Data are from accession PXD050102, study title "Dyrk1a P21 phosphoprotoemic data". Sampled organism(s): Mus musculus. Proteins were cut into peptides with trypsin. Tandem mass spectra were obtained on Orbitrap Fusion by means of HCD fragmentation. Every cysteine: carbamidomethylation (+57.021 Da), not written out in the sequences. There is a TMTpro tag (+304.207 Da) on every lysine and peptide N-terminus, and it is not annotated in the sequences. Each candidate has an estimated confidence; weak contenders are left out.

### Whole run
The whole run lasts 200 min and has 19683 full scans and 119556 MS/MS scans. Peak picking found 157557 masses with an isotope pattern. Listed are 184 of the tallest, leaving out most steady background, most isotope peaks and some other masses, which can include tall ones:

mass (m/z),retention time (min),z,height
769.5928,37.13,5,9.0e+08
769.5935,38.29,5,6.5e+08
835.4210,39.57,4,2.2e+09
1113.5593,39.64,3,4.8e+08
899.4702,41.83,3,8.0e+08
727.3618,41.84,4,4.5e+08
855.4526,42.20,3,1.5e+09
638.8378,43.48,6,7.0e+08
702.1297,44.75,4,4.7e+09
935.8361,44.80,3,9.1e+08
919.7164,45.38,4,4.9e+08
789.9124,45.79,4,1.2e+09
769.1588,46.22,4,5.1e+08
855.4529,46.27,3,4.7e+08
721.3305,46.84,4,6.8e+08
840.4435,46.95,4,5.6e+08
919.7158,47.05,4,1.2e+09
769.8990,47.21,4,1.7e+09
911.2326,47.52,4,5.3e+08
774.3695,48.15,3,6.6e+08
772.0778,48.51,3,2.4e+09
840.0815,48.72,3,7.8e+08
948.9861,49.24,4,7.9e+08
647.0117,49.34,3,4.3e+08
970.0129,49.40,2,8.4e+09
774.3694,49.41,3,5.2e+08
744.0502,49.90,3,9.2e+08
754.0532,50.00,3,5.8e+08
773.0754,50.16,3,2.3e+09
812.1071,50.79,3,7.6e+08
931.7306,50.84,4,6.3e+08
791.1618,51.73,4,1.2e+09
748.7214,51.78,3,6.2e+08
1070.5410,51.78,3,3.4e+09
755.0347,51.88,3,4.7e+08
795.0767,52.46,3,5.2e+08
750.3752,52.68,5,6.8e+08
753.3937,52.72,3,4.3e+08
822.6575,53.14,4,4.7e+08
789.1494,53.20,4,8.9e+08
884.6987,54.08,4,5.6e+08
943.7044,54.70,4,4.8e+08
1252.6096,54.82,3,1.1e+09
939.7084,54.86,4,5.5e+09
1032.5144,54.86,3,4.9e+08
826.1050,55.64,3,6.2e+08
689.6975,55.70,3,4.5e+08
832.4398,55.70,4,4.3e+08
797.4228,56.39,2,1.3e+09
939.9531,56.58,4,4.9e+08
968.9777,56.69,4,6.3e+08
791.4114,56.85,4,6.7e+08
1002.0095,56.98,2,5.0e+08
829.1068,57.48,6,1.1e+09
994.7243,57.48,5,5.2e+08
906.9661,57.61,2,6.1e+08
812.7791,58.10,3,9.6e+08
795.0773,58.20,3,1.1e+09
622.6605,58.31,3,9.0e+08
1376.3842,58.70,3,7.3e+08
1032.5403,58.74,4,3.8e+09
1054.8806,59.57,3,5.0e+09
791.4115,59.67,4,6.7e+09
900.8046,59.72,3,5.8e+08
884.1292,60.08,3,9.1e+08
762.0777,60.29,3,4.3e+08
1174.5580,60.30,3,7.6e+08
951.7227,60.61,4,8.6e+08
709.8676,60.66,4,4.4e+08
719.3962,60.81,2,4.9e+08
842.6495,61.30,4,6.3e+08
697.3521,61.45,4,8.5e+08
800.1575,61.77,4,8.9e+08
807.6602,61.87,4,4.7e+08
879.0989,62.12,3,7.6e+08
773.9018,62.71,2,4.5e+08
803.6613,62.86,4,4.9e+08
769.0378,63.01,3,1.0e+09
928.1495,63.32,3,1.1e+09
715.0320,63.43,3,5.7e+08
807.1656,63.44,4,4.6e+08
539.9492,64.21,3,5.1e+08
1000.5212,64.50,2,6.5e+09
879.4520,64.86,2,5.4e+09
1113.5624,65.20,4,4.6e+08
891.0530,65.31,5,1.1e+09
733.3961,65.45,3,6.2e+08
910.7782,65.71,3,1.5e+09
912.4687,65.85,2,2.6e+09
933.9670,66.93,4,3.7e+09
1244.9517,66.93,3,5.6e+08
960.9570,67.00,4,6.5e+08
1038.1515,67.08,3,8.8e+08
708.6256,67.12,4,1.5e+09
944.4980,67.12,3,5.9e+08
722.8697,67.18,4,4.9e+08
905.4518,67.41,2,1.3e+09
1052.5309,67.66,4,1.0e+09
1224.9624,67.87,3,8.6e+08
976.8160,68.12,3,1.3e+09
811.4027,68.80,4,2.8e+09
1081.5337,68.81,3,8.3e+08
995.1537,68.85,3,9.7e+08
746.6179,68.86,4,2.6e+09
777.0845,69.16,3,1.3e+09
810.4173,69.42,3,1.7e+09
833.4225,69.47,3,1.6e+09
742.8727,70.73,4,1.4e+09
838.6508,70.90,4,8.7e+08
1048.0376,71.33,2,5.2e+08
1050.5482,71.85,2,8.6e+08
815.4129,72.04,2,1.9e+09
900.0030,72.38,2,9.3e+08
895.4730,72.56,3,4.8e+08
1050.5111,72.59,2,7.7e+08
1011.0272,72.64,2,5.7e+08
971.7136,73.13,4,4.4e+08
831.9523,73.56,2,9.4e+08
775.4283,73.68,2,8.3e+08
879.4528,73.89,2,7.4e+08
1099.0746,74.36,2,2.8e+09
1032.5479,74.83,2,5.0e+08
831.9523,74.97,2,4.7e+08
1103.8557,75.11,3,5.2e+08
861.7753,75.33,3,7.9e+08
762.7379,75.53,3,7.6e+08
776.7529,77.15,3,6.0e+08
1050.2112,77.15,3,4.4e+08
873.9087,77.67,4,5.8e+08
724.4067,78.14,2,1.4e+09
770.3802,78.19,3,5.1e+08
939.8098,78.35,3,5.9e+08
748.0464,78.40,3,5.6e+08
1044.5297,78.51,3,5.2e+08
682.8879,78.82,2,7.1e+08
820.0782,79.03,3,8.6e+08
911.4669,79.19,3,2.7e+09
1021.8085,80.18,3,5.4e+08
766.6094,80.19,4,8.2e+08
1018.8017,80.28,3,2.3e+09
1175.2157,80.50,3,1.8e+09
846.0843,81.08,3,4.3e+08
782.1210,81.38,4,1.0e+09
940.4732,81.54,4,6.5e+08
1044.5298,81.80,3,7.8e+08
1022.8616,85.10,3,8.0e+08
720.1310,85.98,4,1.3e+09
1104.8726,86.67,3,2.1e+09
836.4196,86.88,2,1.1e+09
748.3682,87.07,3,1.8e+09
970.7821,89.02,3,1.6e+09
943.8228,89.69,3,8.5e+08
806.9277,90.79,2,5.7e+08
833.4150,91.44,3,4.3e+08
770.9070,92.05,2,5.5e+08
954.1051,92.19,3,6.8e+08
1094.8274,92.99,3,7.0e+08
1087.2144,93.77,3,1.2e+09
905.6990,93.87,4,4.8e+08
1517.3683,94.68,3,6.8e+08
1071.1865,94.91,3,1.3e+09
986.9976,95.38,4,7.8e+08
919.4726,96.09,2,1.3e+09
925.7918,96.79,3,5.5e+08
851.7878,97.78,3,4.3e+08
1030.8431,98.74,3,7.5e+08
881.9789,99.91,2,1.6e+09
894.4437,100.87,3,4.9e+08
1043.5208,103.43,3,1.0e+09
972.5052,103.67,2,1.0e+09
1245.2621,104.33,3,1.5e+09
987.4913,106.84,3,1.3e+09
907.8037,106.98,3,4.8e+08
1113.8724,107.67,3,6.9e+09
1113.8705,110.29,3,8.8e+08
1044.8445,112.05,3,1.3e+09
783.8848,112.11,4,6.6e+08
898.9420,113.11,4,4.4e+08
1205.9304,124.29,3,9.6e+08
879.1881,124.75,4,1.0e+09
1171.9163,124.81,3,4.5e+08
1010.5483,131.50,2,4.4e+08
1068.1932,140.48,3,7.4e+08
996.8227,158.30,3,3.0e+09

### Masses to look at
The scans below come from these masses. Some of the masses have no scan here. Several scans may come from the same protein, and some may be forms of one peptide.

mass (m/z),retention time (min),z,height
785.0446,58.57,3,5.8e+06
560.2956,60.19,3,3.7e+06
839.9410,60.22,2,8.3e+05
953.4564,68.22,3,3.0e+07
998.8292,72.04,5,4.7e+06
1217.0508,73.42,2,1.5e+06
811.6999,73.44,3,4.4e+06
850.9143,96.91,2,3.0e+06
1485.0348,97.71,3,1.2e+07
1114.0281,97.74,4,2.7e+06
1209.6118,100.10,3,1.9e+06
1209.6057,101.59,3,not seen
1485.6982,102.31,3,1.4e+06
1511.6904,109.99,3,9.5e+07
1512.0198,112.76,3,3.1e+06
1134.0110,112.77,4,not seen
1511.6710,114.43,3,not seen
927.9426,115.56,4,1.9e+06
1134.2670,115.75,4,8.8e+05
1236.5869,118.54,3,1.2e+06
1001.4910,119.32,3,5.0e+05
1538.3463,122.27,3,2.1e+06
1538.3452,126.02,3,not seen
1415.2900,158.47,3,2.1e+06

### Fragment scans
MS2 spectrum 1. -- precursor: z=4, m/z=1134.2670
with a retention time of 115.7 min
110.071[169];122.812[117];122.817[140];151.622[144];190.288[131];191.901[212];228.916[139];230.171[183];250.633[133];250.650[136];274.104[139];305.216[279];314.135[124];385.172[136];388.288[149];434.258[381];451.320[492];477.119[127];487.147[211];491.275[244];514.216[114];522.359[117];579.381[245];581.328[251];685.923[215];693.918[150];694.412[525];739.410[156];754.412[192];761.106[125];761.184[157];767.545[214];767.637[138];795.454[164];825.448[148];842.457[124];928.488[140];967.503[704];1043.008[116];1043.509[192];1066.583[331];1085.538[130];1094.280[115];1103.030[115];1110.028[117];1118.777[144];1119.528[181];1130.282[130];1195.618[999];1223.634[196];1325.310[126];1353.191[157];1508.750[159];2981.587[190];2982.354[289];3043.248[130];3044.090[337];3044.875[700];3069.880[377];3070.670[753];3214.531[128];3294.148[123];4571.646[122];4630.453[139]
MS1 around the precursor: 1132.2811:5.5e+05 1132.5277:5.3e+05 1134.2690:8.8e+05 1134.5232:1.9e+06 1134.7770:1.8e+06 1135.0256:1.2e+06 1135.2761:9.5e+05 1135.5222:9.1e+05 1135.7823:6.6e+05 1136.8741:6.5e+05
Proposed peptide: EGILADCEKETCS[Phospho]PVSEGEEFSS[Phospho]PATNTCGAK isolated at M+1, probability 0.25; or EGILADCEKETCS[Phospho]PVS[Phospho]EGEEFSSPATNTCGAK isolated at M+1, probability 0.05; or EGILADCEKETCS[Phospho]PVSEGEEFS[Phospho]SPATNTCGAK isolated at M+1, probability 0.05; or EGILADCEKETCSPVSEGEEFS[Phospho]S[Phospho]PATNTCGAK isolated at M+1, probability 0.05
Localization is not certain.
From: Solute carrier family 7 member 14 (Slc7a14, Q8BXR1), if the peptide is right
Peak labels under the best match: 451.32 (y1); 522.36 (y2); 579.38 (y3); 739.41 (y4); 1223.63 (y9); 434.26 (b1); 491.28 (b2); 305.22 (intact tag)

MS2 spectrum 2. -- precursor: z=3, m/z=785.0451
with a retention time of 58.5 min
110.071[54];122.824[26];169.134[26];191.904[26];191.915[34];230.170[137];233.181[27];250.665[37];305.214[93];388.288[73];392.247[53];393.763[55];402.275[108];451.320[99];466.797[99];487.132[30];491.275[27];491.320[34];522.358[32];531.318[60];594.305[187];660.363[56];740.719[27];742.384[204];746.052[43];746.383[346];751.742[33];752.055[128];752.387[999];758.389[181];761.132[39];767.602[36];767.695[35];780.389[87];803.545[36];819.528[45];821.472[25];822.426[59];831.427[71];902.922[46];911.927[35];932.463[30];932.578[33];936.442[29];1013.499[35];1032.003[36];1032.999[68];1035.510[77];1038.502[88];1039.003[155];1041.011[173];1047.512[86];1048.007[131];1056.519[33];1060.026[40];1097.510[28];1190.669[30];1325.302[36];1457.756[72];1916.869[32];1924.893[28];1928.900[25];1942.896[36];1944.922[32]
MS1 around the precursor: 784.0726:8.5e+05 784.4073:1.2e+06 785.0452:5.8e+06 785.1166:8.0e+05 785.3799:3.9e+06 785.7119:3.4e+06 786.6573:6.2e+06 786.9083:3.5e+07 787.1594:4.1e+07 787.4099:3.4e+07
Proposed peptide: SSDWSS[Phospho]EEEEPVRK, probability 0.50; or SSDWS[Phospho]SEEEEPVRK, probability 0.50
Localization is not certain.
From: Atlastin-1 (Atl1, Q8BH66)
Peak labels under the best match: 451.32 (y1); 803.55 (y4); 402.28 (y4++); 932.58 (y5); 466.80 (y5++); 531.32 (y6++); 1190.67 (y7); 660.36 (y8++); 392.25 (b1); 594.31 (b3); 780.39 (b4); 393.76 (y4-NH3++); 831.43 (y11-H3PO4++); 932.46 (y13-H3PO4++); 936.44 (b6-H3PO4); 902.92 (b13-H3PO4++); 752.39 (parent-H3PO4+++); 305.21 (intact tag)

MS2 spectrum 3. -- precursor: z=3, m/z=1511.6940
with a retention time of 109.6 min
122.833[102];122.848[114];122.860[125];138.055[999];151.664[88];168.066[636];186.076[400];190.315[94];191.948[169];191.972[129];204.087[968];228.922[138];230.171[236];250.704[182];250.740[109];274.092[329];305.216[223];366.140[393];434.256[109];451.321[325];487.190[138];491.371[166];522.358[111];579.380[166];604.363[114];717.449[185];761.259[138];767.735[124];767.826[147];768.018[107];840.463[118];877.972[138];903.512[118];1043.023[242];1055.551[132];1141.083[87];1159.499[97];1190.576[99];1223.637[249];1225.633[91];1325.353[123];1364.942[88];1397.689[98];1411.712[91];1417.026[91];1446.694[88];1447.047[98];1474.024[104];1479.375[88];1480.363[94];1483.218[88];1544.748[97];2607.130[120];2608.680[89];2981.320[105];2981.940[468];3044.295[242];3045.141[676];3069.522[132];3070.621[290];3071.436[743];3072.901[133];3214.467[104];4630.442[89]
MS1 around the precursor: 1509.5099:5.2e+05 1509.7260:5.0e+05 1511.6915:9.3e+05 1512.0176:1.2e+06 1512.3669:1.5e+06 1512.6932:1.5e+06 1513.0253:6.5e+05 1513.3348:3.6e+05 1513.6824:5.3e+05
Proposed peptide: EGILADCEKETCS[Phospho]PVS[Phospho]EGEEFSSPATNTCGAK, probability 0.40; or EGILADCEKET[Phospho]CS[Phospho]PVSEGEEFSSPATNTCGAK, probability 0.25; or EGILADCEKETCS[Phospho]PVSEGEEFSS[Phospho]PATNTCGAK, probability 0.05; or EGILADCEKET[Phospho]CSPVS[Phospho]EGEEFSSPATNTCGAK, probability 0.05
Localization is not certain.
From: Solute carrier family 7 member 14 (Slc7a14, Q8BXR1)
Peak labels under the best match: 451.32 (y1); 522.36 (y2); 579.38 (y3); 840.46 (y5); 1055.55 (y7); 1223.64 (y9); 434.26 (b1); 604.36 (b3); 717.45 (b4); 903.51 (b6); 305.22 (intact tag)

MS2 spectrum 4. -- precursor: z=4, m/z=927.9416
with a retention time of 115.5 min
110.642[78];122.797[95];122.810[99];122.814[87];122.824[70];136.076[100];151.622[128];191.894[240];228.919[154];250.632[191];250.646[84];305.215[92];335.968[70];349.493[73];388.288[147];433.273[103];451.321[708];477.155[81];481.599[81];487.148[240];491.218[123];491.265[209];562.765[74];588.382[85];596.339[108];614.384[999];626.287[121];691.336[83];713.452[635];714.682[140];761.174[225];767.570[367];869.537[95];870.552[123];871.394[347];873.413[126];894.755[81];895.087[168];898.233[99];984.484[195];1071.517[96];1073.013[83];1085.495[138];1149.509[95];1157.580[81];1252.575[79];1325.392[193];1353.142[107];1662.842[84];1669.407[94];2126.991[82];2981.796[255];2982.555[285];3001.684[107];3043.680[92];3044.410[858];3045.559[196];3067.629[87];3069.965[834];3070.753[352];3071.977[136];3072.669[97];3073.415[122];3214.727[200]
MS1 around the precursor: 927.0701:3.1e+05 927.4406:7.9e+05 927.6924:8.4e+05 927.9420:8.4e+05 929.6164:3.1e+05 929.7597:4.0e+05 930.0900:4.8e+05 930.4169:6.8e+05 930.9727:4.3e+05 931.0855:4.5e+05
Proposed peptide: GAYCDLSS[Phospho]EEEEKAGNES[Phospho]LGVVYK isolated at M+2, probability 0.60; or GAYCDLSS[Phospho]EEEEKAGN[Deamidated]ES[Phospho]LGVVYK isolated at M+1, probability 0.15; or GAYCDLS[Phospho]S[Phospho]EEEEKAGNESLGVVYK isolated at M+2, probability 0.05
From: RING finger protein 113A (Rnf113a2, Q9D7A3)
Peak labels under the best match: 451.32 (y1); 614.38 (y2); 713.45 (y3); 869.54 (y5); 433.27 (b2); 596.34 (b3); 871.39 (b5); 984.48 (b6); 1071.52 (b7); 1353.14 (y18-H2O++); 1085.50 (b13-NH3++); 1149.51 (b15-NH3++); 136.08 (imm. Y); 305.22 (intact tag)

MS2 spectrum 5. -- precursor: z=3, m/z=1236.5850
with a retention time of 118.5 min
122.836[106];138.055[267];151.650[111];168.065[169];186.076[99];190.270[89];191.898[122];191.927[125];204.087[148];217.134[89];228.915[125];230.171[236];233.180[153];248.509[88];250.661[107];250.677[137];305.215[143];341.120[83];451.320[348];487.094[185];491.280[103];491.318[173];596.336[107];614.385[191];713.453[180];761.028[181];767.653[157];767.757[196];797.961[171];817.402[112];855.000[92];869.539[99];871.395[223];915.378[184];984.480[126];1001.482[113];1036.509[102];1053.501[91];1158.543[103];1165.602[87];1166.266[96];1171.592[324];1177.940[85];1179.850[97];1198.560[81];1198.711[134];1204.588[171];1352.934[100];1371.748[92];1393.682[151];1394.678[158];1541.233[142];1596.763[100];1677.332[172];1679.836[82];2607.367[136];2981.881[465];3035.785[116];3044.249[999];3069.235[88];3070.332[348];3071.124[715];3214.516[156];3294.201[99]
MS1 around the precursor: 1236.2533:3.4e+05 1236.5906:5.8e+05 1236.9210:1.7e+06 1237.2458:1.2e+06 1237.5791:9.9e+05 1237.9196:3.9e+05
Proposed peptide: GAYCDLS[Phospho]S[Phospho]EEEEKAGNESLGVVYK isolated at M+1, probability 0.45; or GAYCDLS[Phospho]S[Phospho]EEEEKAGN[Deamidated]ESLGVVYK, probability 0.20; or GAYCDLS[Phospho]SEEEEKAGNES[Phospho]LGVVYK isolated at M+1, probability 0.15; or GAYCDLSS[Phospho]EEEEKAGNES[Phospho]LGVVYK isolated at M+1, probability 0.10
From: RING finger protein 113A (Rnf113a2, Q9D7A3)
Peak labels under the best match: 451.32 (y1); 614.39 (y2); 713.45 (y3); 869.54 (y5); 1198.71 (y8); 596.34 (b3); 871.40 (b5); 984.48 (b6); 1053.50 (b7-H3PO4); 305.22 (intact tag)

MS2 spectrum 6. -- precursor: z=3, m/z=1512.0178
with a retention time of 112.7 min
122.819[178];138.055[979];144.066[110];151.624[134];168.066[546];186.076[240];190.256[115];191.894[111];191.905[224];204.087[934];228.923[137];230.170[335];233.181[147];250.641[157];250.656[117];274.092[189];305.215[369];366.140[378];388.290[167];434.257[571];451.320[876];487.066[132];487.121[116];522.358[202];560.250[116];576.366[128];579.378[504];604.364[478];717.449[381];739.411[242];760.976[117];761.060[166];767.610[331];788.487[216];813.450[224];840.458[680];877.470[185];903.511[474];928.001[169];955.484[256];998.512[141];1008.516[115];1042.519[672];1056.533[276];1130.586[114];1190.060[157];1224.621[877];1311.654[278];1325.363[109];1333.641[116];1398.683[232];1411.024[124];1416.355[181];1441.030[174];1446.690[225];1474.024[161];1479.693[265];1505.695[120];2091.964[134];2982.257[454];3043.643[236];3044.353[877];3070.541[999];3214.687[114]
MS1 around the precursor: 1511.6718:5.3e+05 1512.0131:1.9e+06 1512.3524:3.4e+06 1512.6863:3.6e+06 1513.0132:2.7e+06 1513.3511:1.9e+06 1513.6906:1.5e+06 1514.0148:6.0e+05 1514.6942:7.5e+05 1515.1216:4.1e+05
Proposed peptide: EGILADCEKETCSPVS[Phospho]EGEEFS[Phospho]SPATN[Deamidated]TCGAK, probability 0.90
From: Solute carrier family 7 member 14 (Slc7a14, Q8BXR1)
Peak labels: 451.32 (y1); 522.36 (y2); 579.38 (y3); 739.41 (y4); 840.46 (y5); 955.48 (y6); 1056.53 (y7); 1224.62 (y9); 1311.65 (y10); 434.26 (b1); 604.36 (b3); 717.45 (b4); 788.49 (b5); 903.51 (b6); 877.47 (b10++); 928.00 (b11++); 1042.52 (b13-H2O++); 1479.69 (b21-H3PO4++); 576.37 (a3); 305.22 (intact tag)

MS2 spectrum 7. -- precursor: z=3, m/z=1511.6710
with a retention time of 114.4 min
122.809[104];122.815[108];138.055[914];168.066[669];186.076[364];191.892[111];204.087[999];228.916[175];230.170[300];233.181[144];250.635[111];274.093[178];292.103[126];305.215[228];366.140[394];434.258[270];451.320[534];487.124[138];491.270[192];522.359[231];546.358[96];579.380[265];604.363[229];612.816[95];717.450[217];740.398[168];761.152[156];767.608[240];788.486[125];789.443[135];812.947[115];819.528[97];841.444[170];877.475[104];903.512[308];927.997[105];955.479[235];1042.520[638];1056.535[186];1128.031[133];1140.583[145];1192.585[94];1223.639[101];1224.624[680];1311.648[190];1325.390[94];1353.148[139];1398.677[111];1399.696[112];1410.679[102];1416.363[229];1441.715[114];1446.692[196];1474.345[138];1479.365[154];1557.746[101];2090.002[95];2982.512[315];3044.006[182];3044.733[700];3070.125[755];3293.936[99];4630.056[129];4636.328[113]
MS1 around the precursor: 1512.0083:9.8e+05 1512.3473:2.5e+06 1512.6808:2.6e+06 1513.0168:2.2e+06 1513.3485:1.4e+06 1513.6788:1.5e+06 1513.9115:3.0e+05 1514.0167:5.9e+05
Relative to scan 6, this peptide measures about 1.04 Da lighter. Recurring here: that scan's b4, b5, b6, b10++, b11++, y1, y2 and y3.
Proposed peptide: EGILADCEKETCS[Phospho]PVSEGEEFSS[Phospho]PATNTCGAK, probability 0.60; or EGILADCEKETCS[Phospho]PVSEGEEFS[Phospho]SPATNTCGAK, probability 0.15; or EGILADCEKETCS[Phospho]PVS[Phospho]EGEEFSSPATNTCGAK, probability 0.10
Localization is not certain.
From: Solute carrier family 7 member 14 (Slc7a14, Q8BXR1)
Peak labels under the best match: 451.32 (y1); 522.36 (y2); 579.38 (y3); 1223.64 (y9); 434.26 (b1); 604.36 (b3); 717.45 (b4); 788.49 (b5); 903.51 (b6); 1192.59 (b8); 812.95 (b9++); 877.48 (b10++); 928.00 (b11++); 1042.52 (b13-H3PO4++); 1140.58 (b15-H3PO4++); 305.22 (intact tag)

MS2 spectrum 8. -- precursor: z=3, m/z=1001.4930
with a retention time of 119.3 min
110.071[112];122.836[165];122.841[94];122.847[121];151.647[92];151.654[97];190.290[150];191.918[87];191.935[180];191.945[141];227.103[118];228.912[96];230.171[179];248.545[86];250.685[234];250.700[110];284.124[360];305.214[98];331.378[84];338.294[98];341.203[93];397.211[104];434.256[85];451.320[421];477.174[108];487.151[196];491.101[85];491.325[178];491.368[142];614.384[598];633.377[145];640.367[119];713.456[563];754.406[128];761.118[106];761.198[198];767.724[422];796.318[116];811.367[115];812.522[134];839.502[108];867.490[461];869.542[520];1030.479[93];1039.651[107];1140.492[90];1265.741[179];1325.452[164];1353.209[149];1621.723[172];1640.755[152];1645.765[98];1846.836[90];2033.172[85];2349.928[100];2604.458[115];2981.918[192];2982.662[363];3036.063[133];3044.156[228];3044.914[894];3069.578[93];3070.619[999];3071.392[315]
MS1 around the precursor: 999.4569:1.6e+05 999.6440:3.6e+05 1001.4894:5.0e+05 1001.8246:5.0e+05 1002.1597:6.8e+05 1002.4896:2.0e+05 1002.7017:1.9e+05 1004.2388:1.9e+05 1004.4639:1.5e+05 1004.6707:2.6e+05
Proposed peptide: ATYGGLSS[Phospho]EDENEPEGLGVVYK, probability 0.45; or ATYGGLS[Phospho]SEDENEPEGLGVVYK, probability 0.45
Localization is not certain.
From: Ring finger protein 113A1 (Rnf113a1, Q8R3P8)
Peak labels under the best match: 451.32 (y1); 614.38 (y2); 713.46 (y3); 812.52 (y4); 869.54 (y5); 1039.65 (y7); 1265.74 (y9); 633.38 (y9++); 640.37 (b3); 754.41 (b5); 867.49 (b6); 284.12 (int(PEG)); 397.21 (int(PEGL)); 305.21 (intact tag)

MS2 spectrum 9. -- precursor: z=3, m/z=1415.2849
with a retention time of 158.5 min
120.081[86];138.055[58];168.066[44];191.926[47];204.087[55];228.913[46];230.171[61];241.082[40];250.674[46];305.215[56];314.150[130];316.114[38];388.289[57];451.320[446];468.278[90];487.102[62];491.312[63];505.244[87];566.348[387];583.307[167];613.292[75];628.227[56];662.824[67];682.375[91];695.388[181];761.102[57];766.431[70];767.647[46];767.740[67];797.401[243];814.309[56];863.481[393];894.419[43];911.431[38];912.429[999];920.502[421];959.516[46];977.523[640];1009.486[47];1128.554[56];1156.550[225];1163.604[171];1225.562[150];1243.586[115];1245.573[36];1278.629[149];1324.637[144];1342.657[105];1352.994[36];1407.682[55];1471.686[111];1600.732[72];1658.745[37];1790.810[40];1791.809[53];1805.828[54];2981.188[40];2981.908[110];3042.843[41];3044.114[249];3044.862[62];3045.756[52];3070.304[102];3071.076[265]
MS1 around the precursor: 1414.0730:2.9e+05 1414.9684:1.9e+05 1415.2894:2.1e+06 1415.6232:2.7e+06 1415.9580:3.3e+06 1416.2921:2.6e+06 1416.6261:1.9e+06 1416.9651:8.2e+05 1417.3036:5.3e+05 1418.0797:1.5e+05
Proposed peptide: YDVDDPFSVEEGFSYATEGES[Phospho]QEDWGGPAEDK, probability 0.65; or YDVDDPFSVEEGFS[Phospho]YATEGESQEDWGGPAEDK, probability 0.20; or YDVDDPFSVEEGFSYAT[Phospho]EGESQEDWGGPAEDK, probability 0.10
Localization is not certain.
From: Solute carrier family 7 member 14 (Slc7a14, Q8BXR1)
Peak labels under the best match: 451.32 (y1); 566.35 (y2); 695.39 (y3); 766.43 (y4); 863.48 (y5); 920.50 (y6); 977.52 (y7); 1163.60 (y8); 1278.63 (y9); 1407.68 (y10); 468.28 (b1); 583.31 (b2); 682.38 (b3); 797.40 (b4); 912.43 (b5); 1009.49 (b6); 1156.55 (b7); 1243.59 (b8); 1342.66 (b9); 1471.69 (b10); 1600.73 (b11); 959.52 (y7-H2O); 1790.81 (y14-H3PO4); 3070.30 (y25-H2O); 894.42 (b5-H2O); 1225.56 (b8-H2O); 1324.64 (b9-H2O); 1128.55 (a7); 316.11 (int(EEG)); 120.08 (imm. F); 305.22 (intact tag); 1791.81 (y14-H3PO4 13C)

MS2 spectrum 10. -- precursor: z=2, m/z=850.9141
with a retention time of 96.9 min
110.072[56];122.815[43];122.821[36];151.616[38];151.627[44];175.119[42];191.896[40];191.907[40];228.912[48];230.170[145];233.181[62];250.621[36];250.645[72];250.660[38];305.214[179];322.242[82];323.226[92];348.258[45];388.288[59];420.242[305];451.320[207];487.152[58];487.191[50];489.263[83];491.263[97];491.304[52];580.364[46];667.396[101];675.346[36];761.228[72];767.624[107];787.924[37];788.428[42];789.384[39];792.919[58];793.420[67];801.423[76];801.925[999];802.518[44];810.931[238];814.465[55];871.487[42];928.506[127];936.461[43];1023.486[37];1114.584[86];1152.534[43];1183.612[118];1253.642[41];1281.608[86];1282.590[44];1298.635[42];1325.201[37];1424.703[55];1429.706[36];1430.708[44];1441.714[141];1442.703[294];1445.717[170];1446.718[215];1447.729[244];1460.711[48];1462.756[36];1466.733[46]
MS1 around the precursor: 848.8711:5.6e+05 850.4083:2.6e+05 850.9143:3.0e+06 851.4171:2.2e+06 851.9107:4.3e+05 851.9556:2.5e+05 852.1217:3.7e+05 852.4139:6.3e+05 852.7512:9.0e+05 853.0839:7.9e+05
Proposed peptide: N[Deamidated]S[Phospho]WGGFSEK, probability 0.90
From: Atlastin-1 (Atl1, Q8BH66)
Peak labels: 451.32 (y1); 580.36 (y2); 667.40 (y3); 814.47 (y4); 871.49 (y5); 928.51 (y6); 1114.58 (y7); 420.24 (b1); 1183.61 (y8-H3PO4); 489.26 (b2-H3PO4); 675.35 (b3-H3PO4); 789.38 (b5-H3PO4); 936.46 (b6-H3PO4); 1023.49 (b7-H3PO4); 1152.53 (b8-H3PO4); 801.93 (parent-H3PO4++); 305.21 (intact tag)

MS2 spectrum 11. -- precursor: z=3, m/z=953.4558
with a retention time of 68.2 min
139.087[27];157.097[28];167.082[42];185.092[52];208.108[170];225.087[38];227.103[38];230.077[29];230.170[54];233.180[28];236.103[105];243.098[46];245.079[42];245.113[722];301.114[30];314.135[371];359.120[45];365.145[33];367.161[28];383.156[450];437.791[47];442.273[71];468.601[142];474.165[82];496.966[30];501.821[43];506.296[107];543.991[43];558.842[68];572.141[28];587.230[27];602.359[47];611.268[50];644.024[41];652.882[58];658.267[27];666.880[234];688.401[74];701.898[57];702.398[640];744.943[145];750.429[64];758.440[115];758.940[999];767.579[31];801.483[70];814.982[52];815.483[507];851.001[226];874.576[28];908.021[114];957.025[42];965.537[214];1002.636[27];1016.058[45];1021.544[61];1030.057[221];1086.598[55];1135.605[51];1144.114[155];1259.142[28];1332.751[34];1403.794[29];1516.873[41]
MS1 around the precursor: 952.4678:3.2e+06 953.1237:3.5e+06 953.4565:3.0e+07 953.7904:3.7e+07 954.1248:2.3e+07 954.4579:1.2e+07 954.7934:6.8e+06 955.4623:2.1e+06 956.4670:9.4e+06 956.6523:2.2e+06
Proposed peptide: HKQNSEALIANDELDCS[Phospho]PE, probability 0.99
From: Solute carrier family 7 member 14 (Slc7a14, Q8BXR1)
Peak labels: 245.11 (y2); 572.14 (y4); 442.27 (b1); 874.58 (b2); 437.79 (b2++); 1002.64 (b3); 501.82 (b3++); 558.84 (b4++); 602.36 (b5++); 1332.75 (b6); 666.88 (b6++); 1403.79 (b7); 702.40 (b7++); 1516.87 (b8); 758.94 (b8++); 815.48 (b9++); 851.00 (b10++); 908.02 (b11++); 965.54 (b12++); 1030.06 (b13++); 1086.60 (b14++); 1144.11 (b15++); 227.10 (y2-H2O); 314.14 (y3-H3PO4); 474.17 (y4-H3PO4); 750.43 (b8-NH3++); 957.03 (b12-NH3++); 1021.54 (b13-NH3++); 1135.61 (b15-NH3++); 230.08 (int(ND)); 245.08 (int(DE)); 301.11 (int(AND)); 359.12 (int(NDE))

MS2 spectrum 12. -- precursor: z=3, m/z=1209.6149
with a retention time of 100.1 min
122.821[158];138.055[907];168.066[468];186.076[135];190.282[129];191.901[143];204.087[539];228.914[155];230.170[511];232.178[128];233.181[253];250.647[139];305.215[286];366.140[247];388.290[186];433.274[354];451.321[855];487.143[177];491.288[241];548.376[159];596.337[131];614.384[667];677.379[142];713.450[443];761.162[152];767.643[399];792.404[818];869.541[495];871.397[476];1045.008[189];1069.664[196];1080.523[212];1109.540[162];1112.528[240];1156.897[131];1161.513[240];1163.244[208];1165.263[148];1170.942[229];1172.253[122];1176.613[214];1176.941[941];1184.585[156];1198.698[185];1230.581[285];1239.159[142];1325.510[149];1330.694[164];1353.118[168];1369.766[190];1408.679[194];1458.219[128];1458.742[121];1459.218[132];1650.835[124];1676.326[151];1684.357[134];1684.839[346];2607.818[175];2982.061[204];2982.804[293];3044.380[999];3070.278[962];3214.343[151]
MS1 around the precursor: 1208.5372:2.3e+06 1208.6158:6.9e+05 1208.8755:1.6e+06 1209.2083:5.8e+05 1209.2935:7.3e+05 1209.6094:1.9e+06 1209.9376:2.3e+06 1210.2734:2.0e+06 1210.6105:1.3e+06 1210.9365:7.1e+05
Proposed peptide: GAYCDLS[Phospho]SEEEEKAGNESLGVVYK, probability 0.65; or GAYCDLSS[Phospho]EEEEKAGNESLGVVYK, probability 0.25
Localization is not certain.
From: RING finger protein 113A (Rnf113a2, Q9D7A3)
Peak labels under the best match: 451.32 (y1); 614.38 (y2); 713.45 (y3); 869.54 (y5); 1069.66 (y7); 1198.70 (y8); 1369.77 (y10); 433.27 (b2); 596.34 (b3); 871.40 (b5); 1045.01 (b13-H3PO4++); 1080.52 (b14-H3PO4++); 1230.58 (b17-H3PO4++); 1408.68 (b21-H3PO4++); 1458.22 (b22-H3PO4++); 1176.94 (parent-H3PO4+++); 305.22 (intact tag)

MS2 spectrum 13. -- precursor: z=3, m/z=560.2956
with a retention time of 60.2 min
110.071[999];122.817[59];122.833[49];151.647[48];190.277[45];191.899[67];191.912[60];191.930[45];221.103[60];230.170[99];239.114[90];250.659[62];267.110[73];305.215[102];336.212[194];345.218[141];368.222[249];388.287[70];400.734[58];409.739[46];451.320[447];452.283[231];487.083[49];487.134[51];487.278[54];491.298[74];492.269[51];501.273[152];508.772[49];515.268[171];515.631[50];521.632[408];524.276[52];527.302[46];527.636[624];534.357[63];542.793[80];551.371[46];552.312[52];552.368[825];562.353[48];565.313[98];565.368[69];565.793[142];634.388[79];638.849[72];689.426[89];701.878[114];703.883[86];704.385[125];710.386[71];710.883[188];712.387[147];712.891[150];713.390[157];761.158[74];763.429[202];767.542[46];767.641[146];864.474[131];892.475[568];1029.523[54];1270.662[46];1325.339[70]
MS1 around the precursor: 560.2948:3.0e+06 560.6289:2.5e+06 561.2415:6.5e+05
Proposed peptide: FLS[Phospho]EEHTK, probability 0.99
From: Solute carrier family 7 member 14 (Slc7a14, Q8BXR1)
Peak labels: 451.32 (y1); 552.37 (y2); 689.43 (y3); 345.22 (y3++); 409.74 (y4++); 452.28 (b1); 565.37 (b2); 534.36 (y2-H2O); 336.21 (y3-H2O++); 400.73 (y4-H2O++); 508.77 (y6-H3PO4++); 565.31 (y7-H3PO4++); 634.39 (b3-H3PO4); 763.43 (b4-H3PO4); 892.48 (b5-H3PO4); 515.27 (b6-H3PO4++); 565.79 (b7-H3PO4++); 527.64 (parent-H3PO4+++); 221.10 (int(HT-H2O)); 239.11 (int(HT)); 267.11 (int(EH)); 110.07 (imm. H); 305.22 (intact tag)

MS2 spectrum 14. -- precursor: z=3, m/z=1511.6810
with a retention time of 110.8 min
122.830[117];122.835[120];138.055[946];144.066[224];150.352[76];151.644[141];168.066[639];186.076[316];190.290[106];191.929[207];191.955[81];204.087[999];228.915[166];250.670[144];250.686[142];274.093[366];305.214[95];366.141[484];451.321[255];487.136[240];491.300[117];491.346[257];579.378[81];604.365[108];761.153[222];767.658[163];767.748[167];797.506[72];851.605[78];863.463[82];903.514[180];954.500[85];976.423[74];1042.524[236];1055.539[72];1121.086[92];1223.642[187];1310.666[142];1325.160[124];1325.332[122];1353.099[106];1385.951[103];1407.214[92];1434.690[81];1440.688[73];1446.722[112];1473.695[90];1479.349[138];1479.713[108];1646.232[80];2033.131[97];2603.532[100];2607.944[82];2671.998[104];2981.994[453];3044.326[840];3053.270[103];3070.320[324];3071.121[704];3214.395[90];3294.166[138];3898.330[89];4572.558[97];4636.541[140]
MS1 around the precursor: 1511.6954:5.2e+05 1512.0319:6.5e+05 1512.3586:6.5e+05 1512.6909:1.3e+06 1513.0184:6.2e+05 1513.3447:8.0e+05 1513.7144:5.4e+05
Proposed peptide: EGILADCEKETCS[Phospho]PVSEGEEFS[Phospho]SPATNTCGAK, probability 0.50; or EGILADCEKETCS[Phospho]PVS[Phospho]EGEEFSSPATNTCGAK, probability 0.15; or EGILADCEKETCS[Phospho]PVSEGEEFSS[Phospho]PATNTCGAK, probability 0.10; or EGILADCEKET[Phospho]CSPVSEGEEFS[Phospho]SPATNTCGAK, probability 0.05
Localization is not certain.
From: Solute carrier family 7 member 14 (Slc7a14, Q8BXR1), if the peptide is right
Peak labels under the best match: 451.32 (y1); 579.38 (y3); 954.50 (y6); 1055.54 (y7); 1223.64 (y9); 1310.67 (y10); 604.37 (b3); 903.51 (b6); 1042.52 (b13-H3PO4++); 1479.71 (b21-H3PO4++); 305.21 (intact tag)

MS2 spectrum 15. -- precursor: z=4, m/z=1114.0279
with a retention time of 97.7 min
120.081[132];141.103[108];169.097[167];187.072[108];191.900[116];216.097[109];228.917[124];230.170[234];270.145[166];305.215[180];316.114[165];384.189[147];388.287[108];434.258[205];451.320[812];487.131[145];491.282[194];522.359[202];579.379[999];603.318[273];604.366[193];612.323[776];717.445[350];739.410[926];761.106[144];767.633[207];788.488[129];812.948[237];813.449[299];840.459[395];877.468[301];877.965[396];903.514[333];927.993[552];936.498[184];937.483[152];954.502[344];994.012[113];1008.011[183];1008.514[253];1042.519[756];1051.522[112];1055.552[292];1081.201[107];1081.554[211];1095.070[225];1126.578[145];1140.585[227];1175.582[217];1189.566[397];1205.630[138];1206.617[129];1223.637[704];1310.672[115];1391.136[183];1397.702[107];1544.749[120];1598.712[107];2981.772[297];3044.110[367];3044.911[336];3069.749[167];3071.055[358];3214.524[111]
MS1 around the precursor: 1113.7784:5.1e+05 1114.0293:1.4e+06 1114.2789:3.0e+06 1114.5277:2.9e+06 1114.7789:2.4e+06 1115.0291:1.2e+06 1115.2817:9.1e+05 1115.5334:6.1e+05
Relative to scan 6, this peptide measures about 80.95 Da lighter. Shared peaks include that scan's b6, b10++, b11++, y1, y2, y3, y4 and y5.
Proposed peptide: EGILADCEKETCS[Phospho]PVSEGEEFSSPATNTCGAK, probability 0.85; or EGILADCEKETCSPVS[Phospho]EGEEFSSPATNTCGAK, probability 0.15
Localization is not certain.
From: Solute carrier family 7 member 14 (Slc7a14, Q8BXR1)
Peak labels under the best match: 451.32 (y1); 522.36 (y2); 579.38 (y3); 739.41 (y4); 840.46 (y5); 954.50 (y6); 1055.55 (y7); 1126.58 (y8); 1223.64 (y9); 612.32 (y9++); 1310.67 (y10); 1397.70 (y11); 434.26 (b1); 491.28 (b2); 604.37 (b3); 717.45 (b4); 788.49 (b5); 903.51 (b6); 812.95 (b9++); 877.47 (b10++); 927.99 (b11++); 1008.01 (b12++); 1189.57 (b15++); 936.50 (y6-H2O); 937.48 (y6-NH3); 1205.63 (y9-H2O); 1206.62 (y9-NH3); 603.32 (y9-H2O++); 1042.52 (b13-H3PO4++); 1140.59 (b15-H3PO4++); 141.10 (int(PA-CO)); 169.10 (int(PA)); 187.07 (int(AD)); 216.10 (int(TN)); 270.15 (int(PAT)); 316.11 (int(EGE)); 384.19 (int(PATN)); 120.08 (imm. F); 305.22 (intact tag); 813.45 (b9++ 13C); 877.97 (b10++ 13C); 1008.51 (b12++ 13C)

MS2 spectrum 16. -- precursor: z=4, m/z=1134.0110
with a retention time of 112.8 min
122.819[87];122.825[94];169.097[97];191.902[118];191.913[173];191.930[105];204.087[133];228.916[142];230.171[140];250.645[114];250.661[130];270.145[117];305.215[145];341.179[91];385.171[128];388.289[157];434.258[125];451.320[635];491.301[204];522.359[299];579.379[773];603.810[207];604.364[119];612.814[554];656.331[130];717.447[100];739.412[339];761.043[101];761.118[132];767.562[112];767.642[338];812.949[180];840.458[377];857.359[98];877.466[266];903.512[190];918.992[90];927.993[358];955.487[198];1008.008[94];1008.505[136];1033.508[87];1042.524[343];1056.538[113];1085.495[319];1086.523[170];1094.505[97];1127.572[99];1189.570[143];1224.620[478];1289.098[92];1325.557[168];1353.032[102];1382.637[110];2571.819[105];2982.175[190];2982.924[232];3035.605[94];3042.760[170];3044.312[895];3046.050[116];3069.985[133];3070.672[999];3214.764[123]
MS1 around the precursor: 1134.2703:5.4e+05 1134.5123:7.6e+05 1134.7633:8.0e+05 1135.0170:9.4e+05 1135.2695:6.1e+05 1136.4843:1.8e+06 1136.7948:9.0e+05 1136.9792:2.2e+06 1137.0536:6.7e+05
Compared with scan 15, the neutral mass is about 79.93 Da heavier. The peaks in common include scan 15's b11++, b12++, b15++, y1, y2, y3, y4 and y5.
Proposed peptide: EGILADCEKETCS[Phospho]PVSEGEEFSS[Phospho]PATNTCGAK, probability 0.50; or EGILADCEKETCS[Phospho]PVSEGEEFS[Phospho]SPATNTCGAK, probability 0.10; or EGILADCEKETCS[Phospho]PVS[Phospho]EGEEFSSPATNTCGAK, probability 0.10; or EGILADCEKETCS[Phospho]PVSEGEEFSSPAT[Phospho]NTCGAK, probability 0.05
Localization is not certain.
From: Solute carrier family 7 member 14 (Slc7a14, Q8BXR1)
Peak labels under the best match: 451.32 (y1); 522.36 (y2); 579.38 (y3); 739.41 (y4); 840.46 (y5); 434.26 (b1); 604.36 (b3); 717.45 (b4); 903.51 (b6); 812.95 (b9++); 877.47 (b10++); 927.99 (b11++); 1008.01 (b12++); 1189.57 (b15++); 603.81 (y9-NH3++); 918.99 (b11-H2O++); 1042.52 (b13-H3PO4++); 1289.10 (b17-NH3++); 270.15 (int(PAT)); 305.22 (intact tag); 1008.51 (b12++ 13C)

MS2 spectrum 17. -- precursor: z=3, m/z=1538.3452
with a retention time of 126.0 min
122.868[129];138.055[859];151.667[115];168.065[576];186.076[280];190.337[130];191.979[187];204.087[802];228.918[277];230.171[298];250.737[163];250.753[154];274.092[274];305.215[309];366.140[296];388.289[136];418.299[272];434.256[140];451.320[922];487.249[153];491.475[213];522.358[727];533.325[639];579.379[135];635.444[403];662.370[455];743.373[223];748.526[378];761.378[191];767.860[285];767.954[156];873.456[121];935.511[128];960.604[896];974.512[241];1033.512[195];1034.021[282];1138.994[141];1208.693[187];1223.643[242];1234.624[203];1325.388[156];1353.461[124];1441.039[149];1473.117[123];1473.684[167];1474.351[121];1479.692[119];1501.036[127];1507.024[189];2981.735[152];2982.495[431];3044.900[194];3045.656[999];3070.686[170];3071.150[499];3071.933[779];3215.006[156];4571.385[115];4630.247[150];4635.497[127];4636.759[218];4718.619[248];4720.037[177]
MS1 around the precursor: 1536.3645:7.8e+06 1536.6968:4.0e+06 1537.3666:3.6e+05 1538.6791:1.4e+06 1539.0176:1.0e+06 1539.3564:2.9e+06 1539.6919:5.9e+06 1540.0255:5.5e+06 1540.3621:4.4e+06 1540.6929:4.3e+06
Proposed peptide: EGILADCEKETCS[Phospho]PVSEGEEFS[Phospho]S[Phospho]PATNTCGAK, probability 0.30; or EGILADCEKETCS[Phospho]PVS[Phospho]EGEEFSS[Phospho]PATNTCGAK, probability 0.05
Localization is not certain.
From: Solute carrier family 7 member 14 (Slc7a14, Q8BXR1), if the peptide is right
Peak labels under the best match: 451.32 (y1); 522.36 (y2); 579.38 (y3); 1223.64 (y9); 434.26 (b1); 1479.69 (b21-H3PO4++); 305.22 (intact tag)

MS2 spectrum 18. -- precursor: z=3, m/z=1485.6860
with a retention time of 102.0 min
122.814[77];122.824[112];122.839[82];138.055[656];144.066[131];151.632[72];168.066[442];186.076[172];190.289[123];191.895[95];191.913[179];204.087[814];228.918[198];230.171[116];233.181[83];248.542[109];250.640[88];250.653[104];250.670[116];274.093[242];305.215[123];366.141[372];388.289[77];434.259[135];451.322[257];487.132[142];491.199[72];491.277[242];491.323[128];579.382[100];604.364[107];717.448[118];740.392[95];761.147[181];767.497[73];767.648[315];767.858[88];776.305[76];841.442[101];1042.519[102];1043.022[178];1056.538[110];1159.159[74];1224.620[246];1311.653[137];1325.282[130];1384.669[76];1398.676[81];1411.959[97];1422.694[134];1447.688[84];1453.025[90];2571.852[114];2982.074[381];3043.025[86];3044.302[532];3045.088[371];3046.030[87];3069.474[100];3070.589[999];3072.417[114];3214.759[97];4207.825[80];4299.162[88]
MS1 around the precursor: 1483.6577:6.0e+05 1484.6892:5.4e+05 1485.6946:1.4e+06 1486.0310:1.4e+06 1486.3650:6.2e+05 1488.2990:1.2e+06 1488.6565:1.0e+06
Proposed peptide: EGILADCEKET[Phospho]CSPVSEGEEFSSPATN[Deamidated]TCGAK isolated at M+1, probability 0.90
From: Solute carrier family 7 member 14 (Slc7a14, Q8BXR1)
Peak labels: 451.32 (y1); 579.38 (y3); 1056.54 (y7); 1224.62 (y9); 1311.65 (y10); 1398.68 (y11); 434.26 (b1); 491.28 (b2); 604.36 (b3); 717.45 (b4); 1042.52 (b13-H3PO4++); 305.22 (intact tag); 1043.02 (b13-H3PO4++ 13C)

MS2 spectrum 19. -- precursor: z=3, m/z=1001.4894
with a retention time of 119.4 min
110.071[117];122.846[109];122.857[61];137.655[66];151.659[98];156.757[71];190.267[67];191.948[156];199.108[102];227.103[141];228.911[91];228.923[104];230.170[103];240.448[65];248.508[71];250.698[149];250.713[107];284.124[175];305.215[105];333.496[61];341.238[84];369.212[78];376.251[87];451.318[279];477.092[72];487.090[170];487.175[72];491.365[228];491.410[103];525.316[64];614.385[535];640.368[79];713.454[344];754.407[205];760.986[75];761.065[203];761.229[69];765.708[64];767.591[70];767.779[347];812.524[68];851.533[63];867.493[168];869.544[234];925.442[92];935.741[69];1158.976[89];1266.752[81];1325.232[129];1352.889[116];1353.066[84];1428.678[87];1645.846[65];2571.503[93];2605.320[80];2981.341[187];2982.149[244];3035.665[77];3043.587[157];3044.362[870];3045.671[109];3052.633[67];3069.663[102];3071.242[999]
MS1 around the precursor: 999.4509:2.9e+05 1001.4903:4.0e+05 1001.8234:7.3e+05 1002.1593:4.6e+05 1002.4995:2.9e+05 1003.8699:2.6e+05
Proposed peptide: ATYGGLS[Phospho]SEDENEPEGLGVVYK, probability 0.50; or ATYGGLSS[Phospho]EDENEPEGLGVVYK, probability 0.40
Localization is not certain.
From: Ring finger protein 113A1 (Rnf113a1, Q8R3P8)
Peak labels under the best match: 451.32 (y1); 614.39 (y2); 713.45 (y3); 812.52 (y4); 869.54 (y5); 376.25 (b1); 640.37 (b3); 754.41 (b5); 867.49 (b6); 284.12 (int(PEG)); 305.22 (intact tag)

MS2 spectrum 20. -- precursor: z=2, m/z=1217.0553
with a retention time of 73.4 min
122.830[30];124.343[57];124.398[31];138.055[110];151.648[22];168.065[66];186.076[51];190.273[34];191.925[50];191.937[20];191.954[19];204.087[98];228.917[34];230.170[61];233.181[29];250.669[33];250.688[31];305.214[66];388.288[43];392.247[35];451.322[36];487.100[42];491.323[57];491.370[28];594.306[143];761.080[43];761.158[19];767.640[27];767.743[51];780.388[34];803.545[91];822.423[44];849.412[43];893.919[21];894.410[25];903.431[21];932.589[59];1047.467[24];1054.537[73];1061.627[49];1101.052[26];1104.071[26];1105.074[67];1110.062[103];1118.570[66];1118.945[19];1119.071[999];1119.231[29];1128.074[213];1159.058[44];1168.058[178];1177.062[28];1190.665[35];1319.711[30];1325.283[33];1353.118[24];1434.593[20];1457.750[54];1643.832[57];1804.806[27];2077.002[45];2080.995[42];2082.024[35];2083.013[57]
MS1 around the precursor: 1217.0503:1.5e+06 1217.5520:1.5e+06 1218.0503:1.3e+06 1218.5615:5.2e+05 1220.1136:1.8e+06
Proposed peptide: SSDWS[Phospho]S[Phospho]EEEEPVRK, probability 0.99
From: Atlastin-1 (Atl1, Q8BH66)
Peak labels: 451.32 (y1); 803.55 (y4); 932.59 (y5); 1061.63 (y6); 1190.67 (y7); 1319.71 (y8); 392.25 (b1); 594.31 (b3); 780.39 (b4); 849.41 (b5-H3PO4); 1168.06 (parent-H3PO4++); 305.21 (intact tag)

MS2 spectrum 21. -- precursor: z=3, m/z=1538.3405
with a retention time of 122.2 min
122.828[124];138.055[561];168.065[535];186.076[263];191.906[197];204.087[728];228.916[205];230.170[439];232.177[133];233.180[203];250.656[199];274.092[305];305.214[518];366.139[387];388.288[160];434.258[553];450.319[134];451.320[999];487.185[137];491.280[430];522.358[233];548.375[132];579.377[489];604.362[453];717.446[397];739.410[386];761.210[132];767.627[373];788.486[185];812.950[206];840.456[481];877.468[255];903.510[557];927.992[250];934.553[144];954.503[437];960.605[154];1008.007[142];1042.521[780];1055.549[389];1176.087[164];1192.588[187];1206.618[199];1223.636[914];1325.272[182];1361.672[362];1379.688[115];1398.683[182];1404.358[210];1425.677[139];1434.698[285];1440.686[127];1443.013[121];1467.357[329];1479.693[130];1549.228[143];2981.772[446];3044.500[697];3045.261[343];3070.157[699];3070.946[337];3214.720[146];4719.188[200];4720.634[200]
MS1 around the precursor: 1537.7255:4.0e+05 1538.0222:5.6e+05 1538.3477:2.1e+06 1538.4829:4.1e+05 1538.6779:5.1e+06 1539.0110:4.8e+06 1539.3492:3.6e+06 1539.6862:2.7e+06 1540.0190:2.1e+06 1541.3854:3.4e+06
Compared with scan 15, the neutral mass is about 159.92 Da heavier. The peaks in common include that scan's y1, y2, y3, y4, y5, y6, y7 and y9.
Proposed peptide: EGILADCEKETCS[Phospho]PVS[Phospho]EGEEFSS[Phospho]PATNTCGAK, probability 0.75; or EGILADCEKETCS[Phospho]PVS[Phospho]EGEEFS[Phospho]SPATNTCGAK, probability 0.15
Localization is not certain.
From: Solute carrier family 7 member 14 (Slc7a14, Q8BXR1)
Peak labels under the best match: 451.32 (y1); 522.36 (y2); 579.38 (y3); 739.41 (y4); 840.46 (y5); 954.50 (y6); 1055.55 (y7); 1223.64 (y9); 434.26 (b1); 491.28 (b2); 604.36 (b3); 717.45 (b4); 788.49 (b5); 903.51 (b6); 1192.59 (b8); 812.95 (b9++); 877.47 (b10++); 927.99 (b11++); 1008.01 (b12++); 1206.62 (y9-NH3); 1379.69 (y11-H3PO4); 1042.52 (b13-H3PO4++); 305.21 (intact tag)

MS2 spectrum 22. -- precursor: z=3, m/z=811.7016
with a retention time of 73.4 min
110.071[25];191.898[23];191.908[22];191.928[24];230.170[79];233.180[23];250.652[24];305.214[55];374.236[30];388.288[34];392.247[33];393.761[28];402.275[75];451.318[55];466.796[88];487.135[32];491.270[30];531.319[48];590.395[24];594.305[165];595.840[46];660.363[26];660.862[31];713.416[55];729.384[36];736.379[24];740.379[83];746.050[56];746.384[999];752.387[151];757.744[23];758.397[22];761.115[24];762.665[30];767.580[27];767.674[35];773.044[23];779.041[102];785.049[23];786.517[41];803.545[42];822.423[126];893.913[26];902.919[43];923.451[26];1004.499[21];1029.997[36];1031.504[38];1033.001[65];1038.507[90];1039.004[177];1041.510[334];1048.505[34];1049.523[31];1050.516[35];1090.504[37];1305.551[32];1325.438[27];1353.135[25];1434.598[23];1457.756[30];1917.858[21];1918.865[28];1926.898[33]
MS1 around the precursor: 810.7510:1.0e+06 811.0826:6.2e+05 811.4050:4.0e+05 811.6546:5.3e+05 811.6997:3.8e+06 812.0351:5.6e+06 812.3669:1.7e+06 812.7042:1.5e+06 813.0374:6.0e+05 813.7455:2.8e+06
The same neutral mass as scan 20, in a different charge state and at about the same time. The peaks in common include scan 20's b1, b3, y1 and y4.
Proposed peptide: SSDWS[Phospho]S[Phospho]EEEEPVRK, probability 0.95
From: Atlastin-1 (Atl1, Q8BH66)
Peak labels: 451.32 (y1); 803.55 (y4); 402.28 (y4++); 466.80 (y5++); 531.32 (y6++); 595.84 (y7++); 660.36 (y8++); 392.25 (b1); 594.31 (b3); 590.40 (y2-NH3); 786.52 (y4-NH3); 393.76 (y4-NH3++); 779.04 (parent-H3PO4+++); 305.21 (intact tag); 660.86 (y8++ 13C)

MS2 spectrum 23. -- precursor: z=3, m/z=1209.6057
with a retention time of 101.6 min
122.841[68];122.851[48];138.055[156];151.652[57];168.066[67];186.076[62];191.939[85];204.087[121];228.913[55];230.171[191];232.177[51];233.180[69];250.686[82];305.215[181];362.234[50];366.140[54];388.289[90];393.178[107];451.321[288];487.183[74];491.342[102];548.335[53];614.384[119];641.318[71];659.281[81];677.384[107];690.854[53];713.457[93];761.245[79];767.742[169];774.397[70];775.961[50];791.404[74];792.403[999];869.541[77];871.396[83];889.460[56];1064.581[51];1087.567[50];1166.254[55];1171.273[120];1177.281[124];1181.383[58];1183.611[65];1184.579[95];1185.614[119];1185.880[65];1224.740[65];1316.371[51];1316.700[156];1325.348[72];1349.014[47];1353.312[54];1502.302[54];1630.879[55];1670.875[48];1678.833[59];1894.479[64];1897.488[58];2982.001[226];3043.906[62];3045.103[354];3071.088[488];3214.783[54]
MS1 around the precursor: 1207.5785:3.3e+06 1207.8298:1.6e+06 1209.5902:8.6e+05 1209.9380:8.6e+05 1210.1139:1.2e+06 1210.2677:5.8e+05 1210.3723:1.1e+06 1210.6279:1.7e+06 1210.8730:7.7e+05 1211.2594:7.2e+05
Proposed peptide: GAYCDLS[Phospho]SEEEEKAGNESLGVVYK, probability 0.40; or GAYCDLSSEEEEKAGNES[Phospho]LGVVYK, probability 0.25; or GAYCDLSS[Phospho]EEEEKAGNESLGVVYK, probability 0.20
Localization is not certain.
From: RING finger protein 113A (Rnf113a2, Q9D7A3)
Peak labels under the best match: 451.32 (y1); 614.38 (y2); 713.46 (y3); 869.54 (y5); 362.23 (b1); 871.40 (b5); 305.22 (intact tag)

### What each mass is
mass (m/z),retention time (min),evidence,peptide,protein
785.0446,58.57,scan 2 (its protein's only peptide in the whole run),SSDWSS[Phospho]EEEEPVRK (site uncertain),Atl1 (rests on one peptide)
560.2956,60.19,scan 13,FLS[Phospho]EEHTK,Slc7a14
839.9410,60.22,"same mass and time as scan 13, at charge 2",FLS[Phospho]EEHTK,Slc7a14
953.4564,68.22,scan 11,HKQNSEALIANDELDCS[Phospho]PE,Slc7a14
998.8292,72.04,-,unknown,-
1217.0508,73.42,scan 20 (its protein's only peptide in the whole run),SSDWS[Phospho]S[Phospho]EEEEPVRK,Atl1 (rests on one peptide)
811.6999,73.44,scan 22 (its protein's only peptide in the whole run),SSDWS[Phospho]S[Phospho]EEEEPVRK,Atl1 (rests on one peptide)
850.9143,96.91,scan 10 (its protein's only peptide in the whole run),N[Deamidated]S[Phospho]WGGFSEK,Atl1 (rests on one peptide)
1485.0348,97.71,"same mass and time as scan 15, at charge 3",EGILADCEKETCS[Phospho]PVSEGEEFSSPATNTCGAK (site uncertain),Slc7a14
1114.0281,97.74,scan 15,EGILADCEKETCS[Phospho]PVSEGEEFSSPATNTCGAK (site uncertain),Slc7a14
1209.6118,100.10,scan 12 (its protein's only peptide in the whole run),GAYCDLS[Phospho]SEEEEKAGNESLGVVYK (site uncertain),Rnf113a2 (rests on one peptide)
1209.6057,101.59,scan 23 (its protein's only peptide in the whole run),GAYCDLS[Phospho]SEEEEKAGNESLGVVYK (site uncertain),Rnf113a2 (rests on one peptide)
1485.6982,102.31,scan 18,EGILADCEKET[Phospho]CSPVSEGEEFSSPATN[Deamidated]TCGAK isolated at M+1,Slc7a14
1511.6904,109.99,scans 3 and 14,EGILADCEKETCS[Phospho]PVSEGEEFS[Phospho]SPATNTCGAK (only a guess),"Slc7a14, if the peptide is right"
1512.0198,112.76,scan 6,EGILADCEKETCSPVS[Phospho]EGEEFS[Phospho]SPATN[Deamidated]TCGAK,Slc7a14
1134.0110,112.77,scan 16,EGILADCEKETCS[Phospho]PVSEGEEFSS[Phospho]PATNTCGAK (site uncertain),Slc7a14
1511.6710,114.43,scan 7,EGILADCEKETCS[Phospho]PVSEGEEFSS[Phospho]PATNTCGAK (site uncertain),Slc7a14
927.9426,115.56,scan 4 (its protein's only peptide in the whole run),GAYCDLSS[Phospho]EEEEKAGNES[Phospho]LGVVYK isolated at M+2 (modification uncertain),Rnf113a2 (rests on one peptide)
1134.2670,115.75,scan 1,EGILADCEKETCS[Phospho]PVSEGEEFSS[Phospho]PATNTCGAK isolated at M+1 (only a guess),"Slc7a14, if the peptide is right"
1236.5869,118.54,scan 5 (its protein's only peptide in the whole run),GAYCDLS[Phospho]S[Phospho]EEEEKAGNESLGVVYK isolated at M+1 (modification uncertain),Rnf113a2 (rests on one peptide)
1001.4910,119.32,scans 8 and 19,ATYGGLS[Phospho]SEDENEPEGLGVVYK (site uncertain),Rnf113a1
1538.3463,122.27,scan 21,EGILADCEKETCS[Phospho]PVS[Phospho]EGEEFSS[Phospho]PATNTCGAK (site uncertain),Slc7a14
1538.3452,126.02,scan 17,EGILADCEKETCS[Phospho]PVSEGEEFS[Phospho]S[Phospho]PATNTCGAK (only a guess),"Slc7a14, if the peptide is right"
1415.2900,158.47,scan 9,YDVDDPFSVEEGFSYATEGES[Phospho]QEDWGGPAEDK (site uncertain),Slc7a14

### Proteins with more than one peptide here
- Scans 2, 10, 20 and 22: 2 peptides of Atlastin-1 (Atl1, Q8BH66). These scans cover residues 9-31 of its 558 residues.
- Scans 3, 6, 7, 9, 11, 13, 15, 16, 18 and 21: 4 peptides of Solute carrier family 7 member 14 (Slc7a14, Q8BXR1). These scans cover residues 443-450, 453-484, 696-727 and 753-771 of its 771 residues. Scans 1, 14 and 17 may belong here too.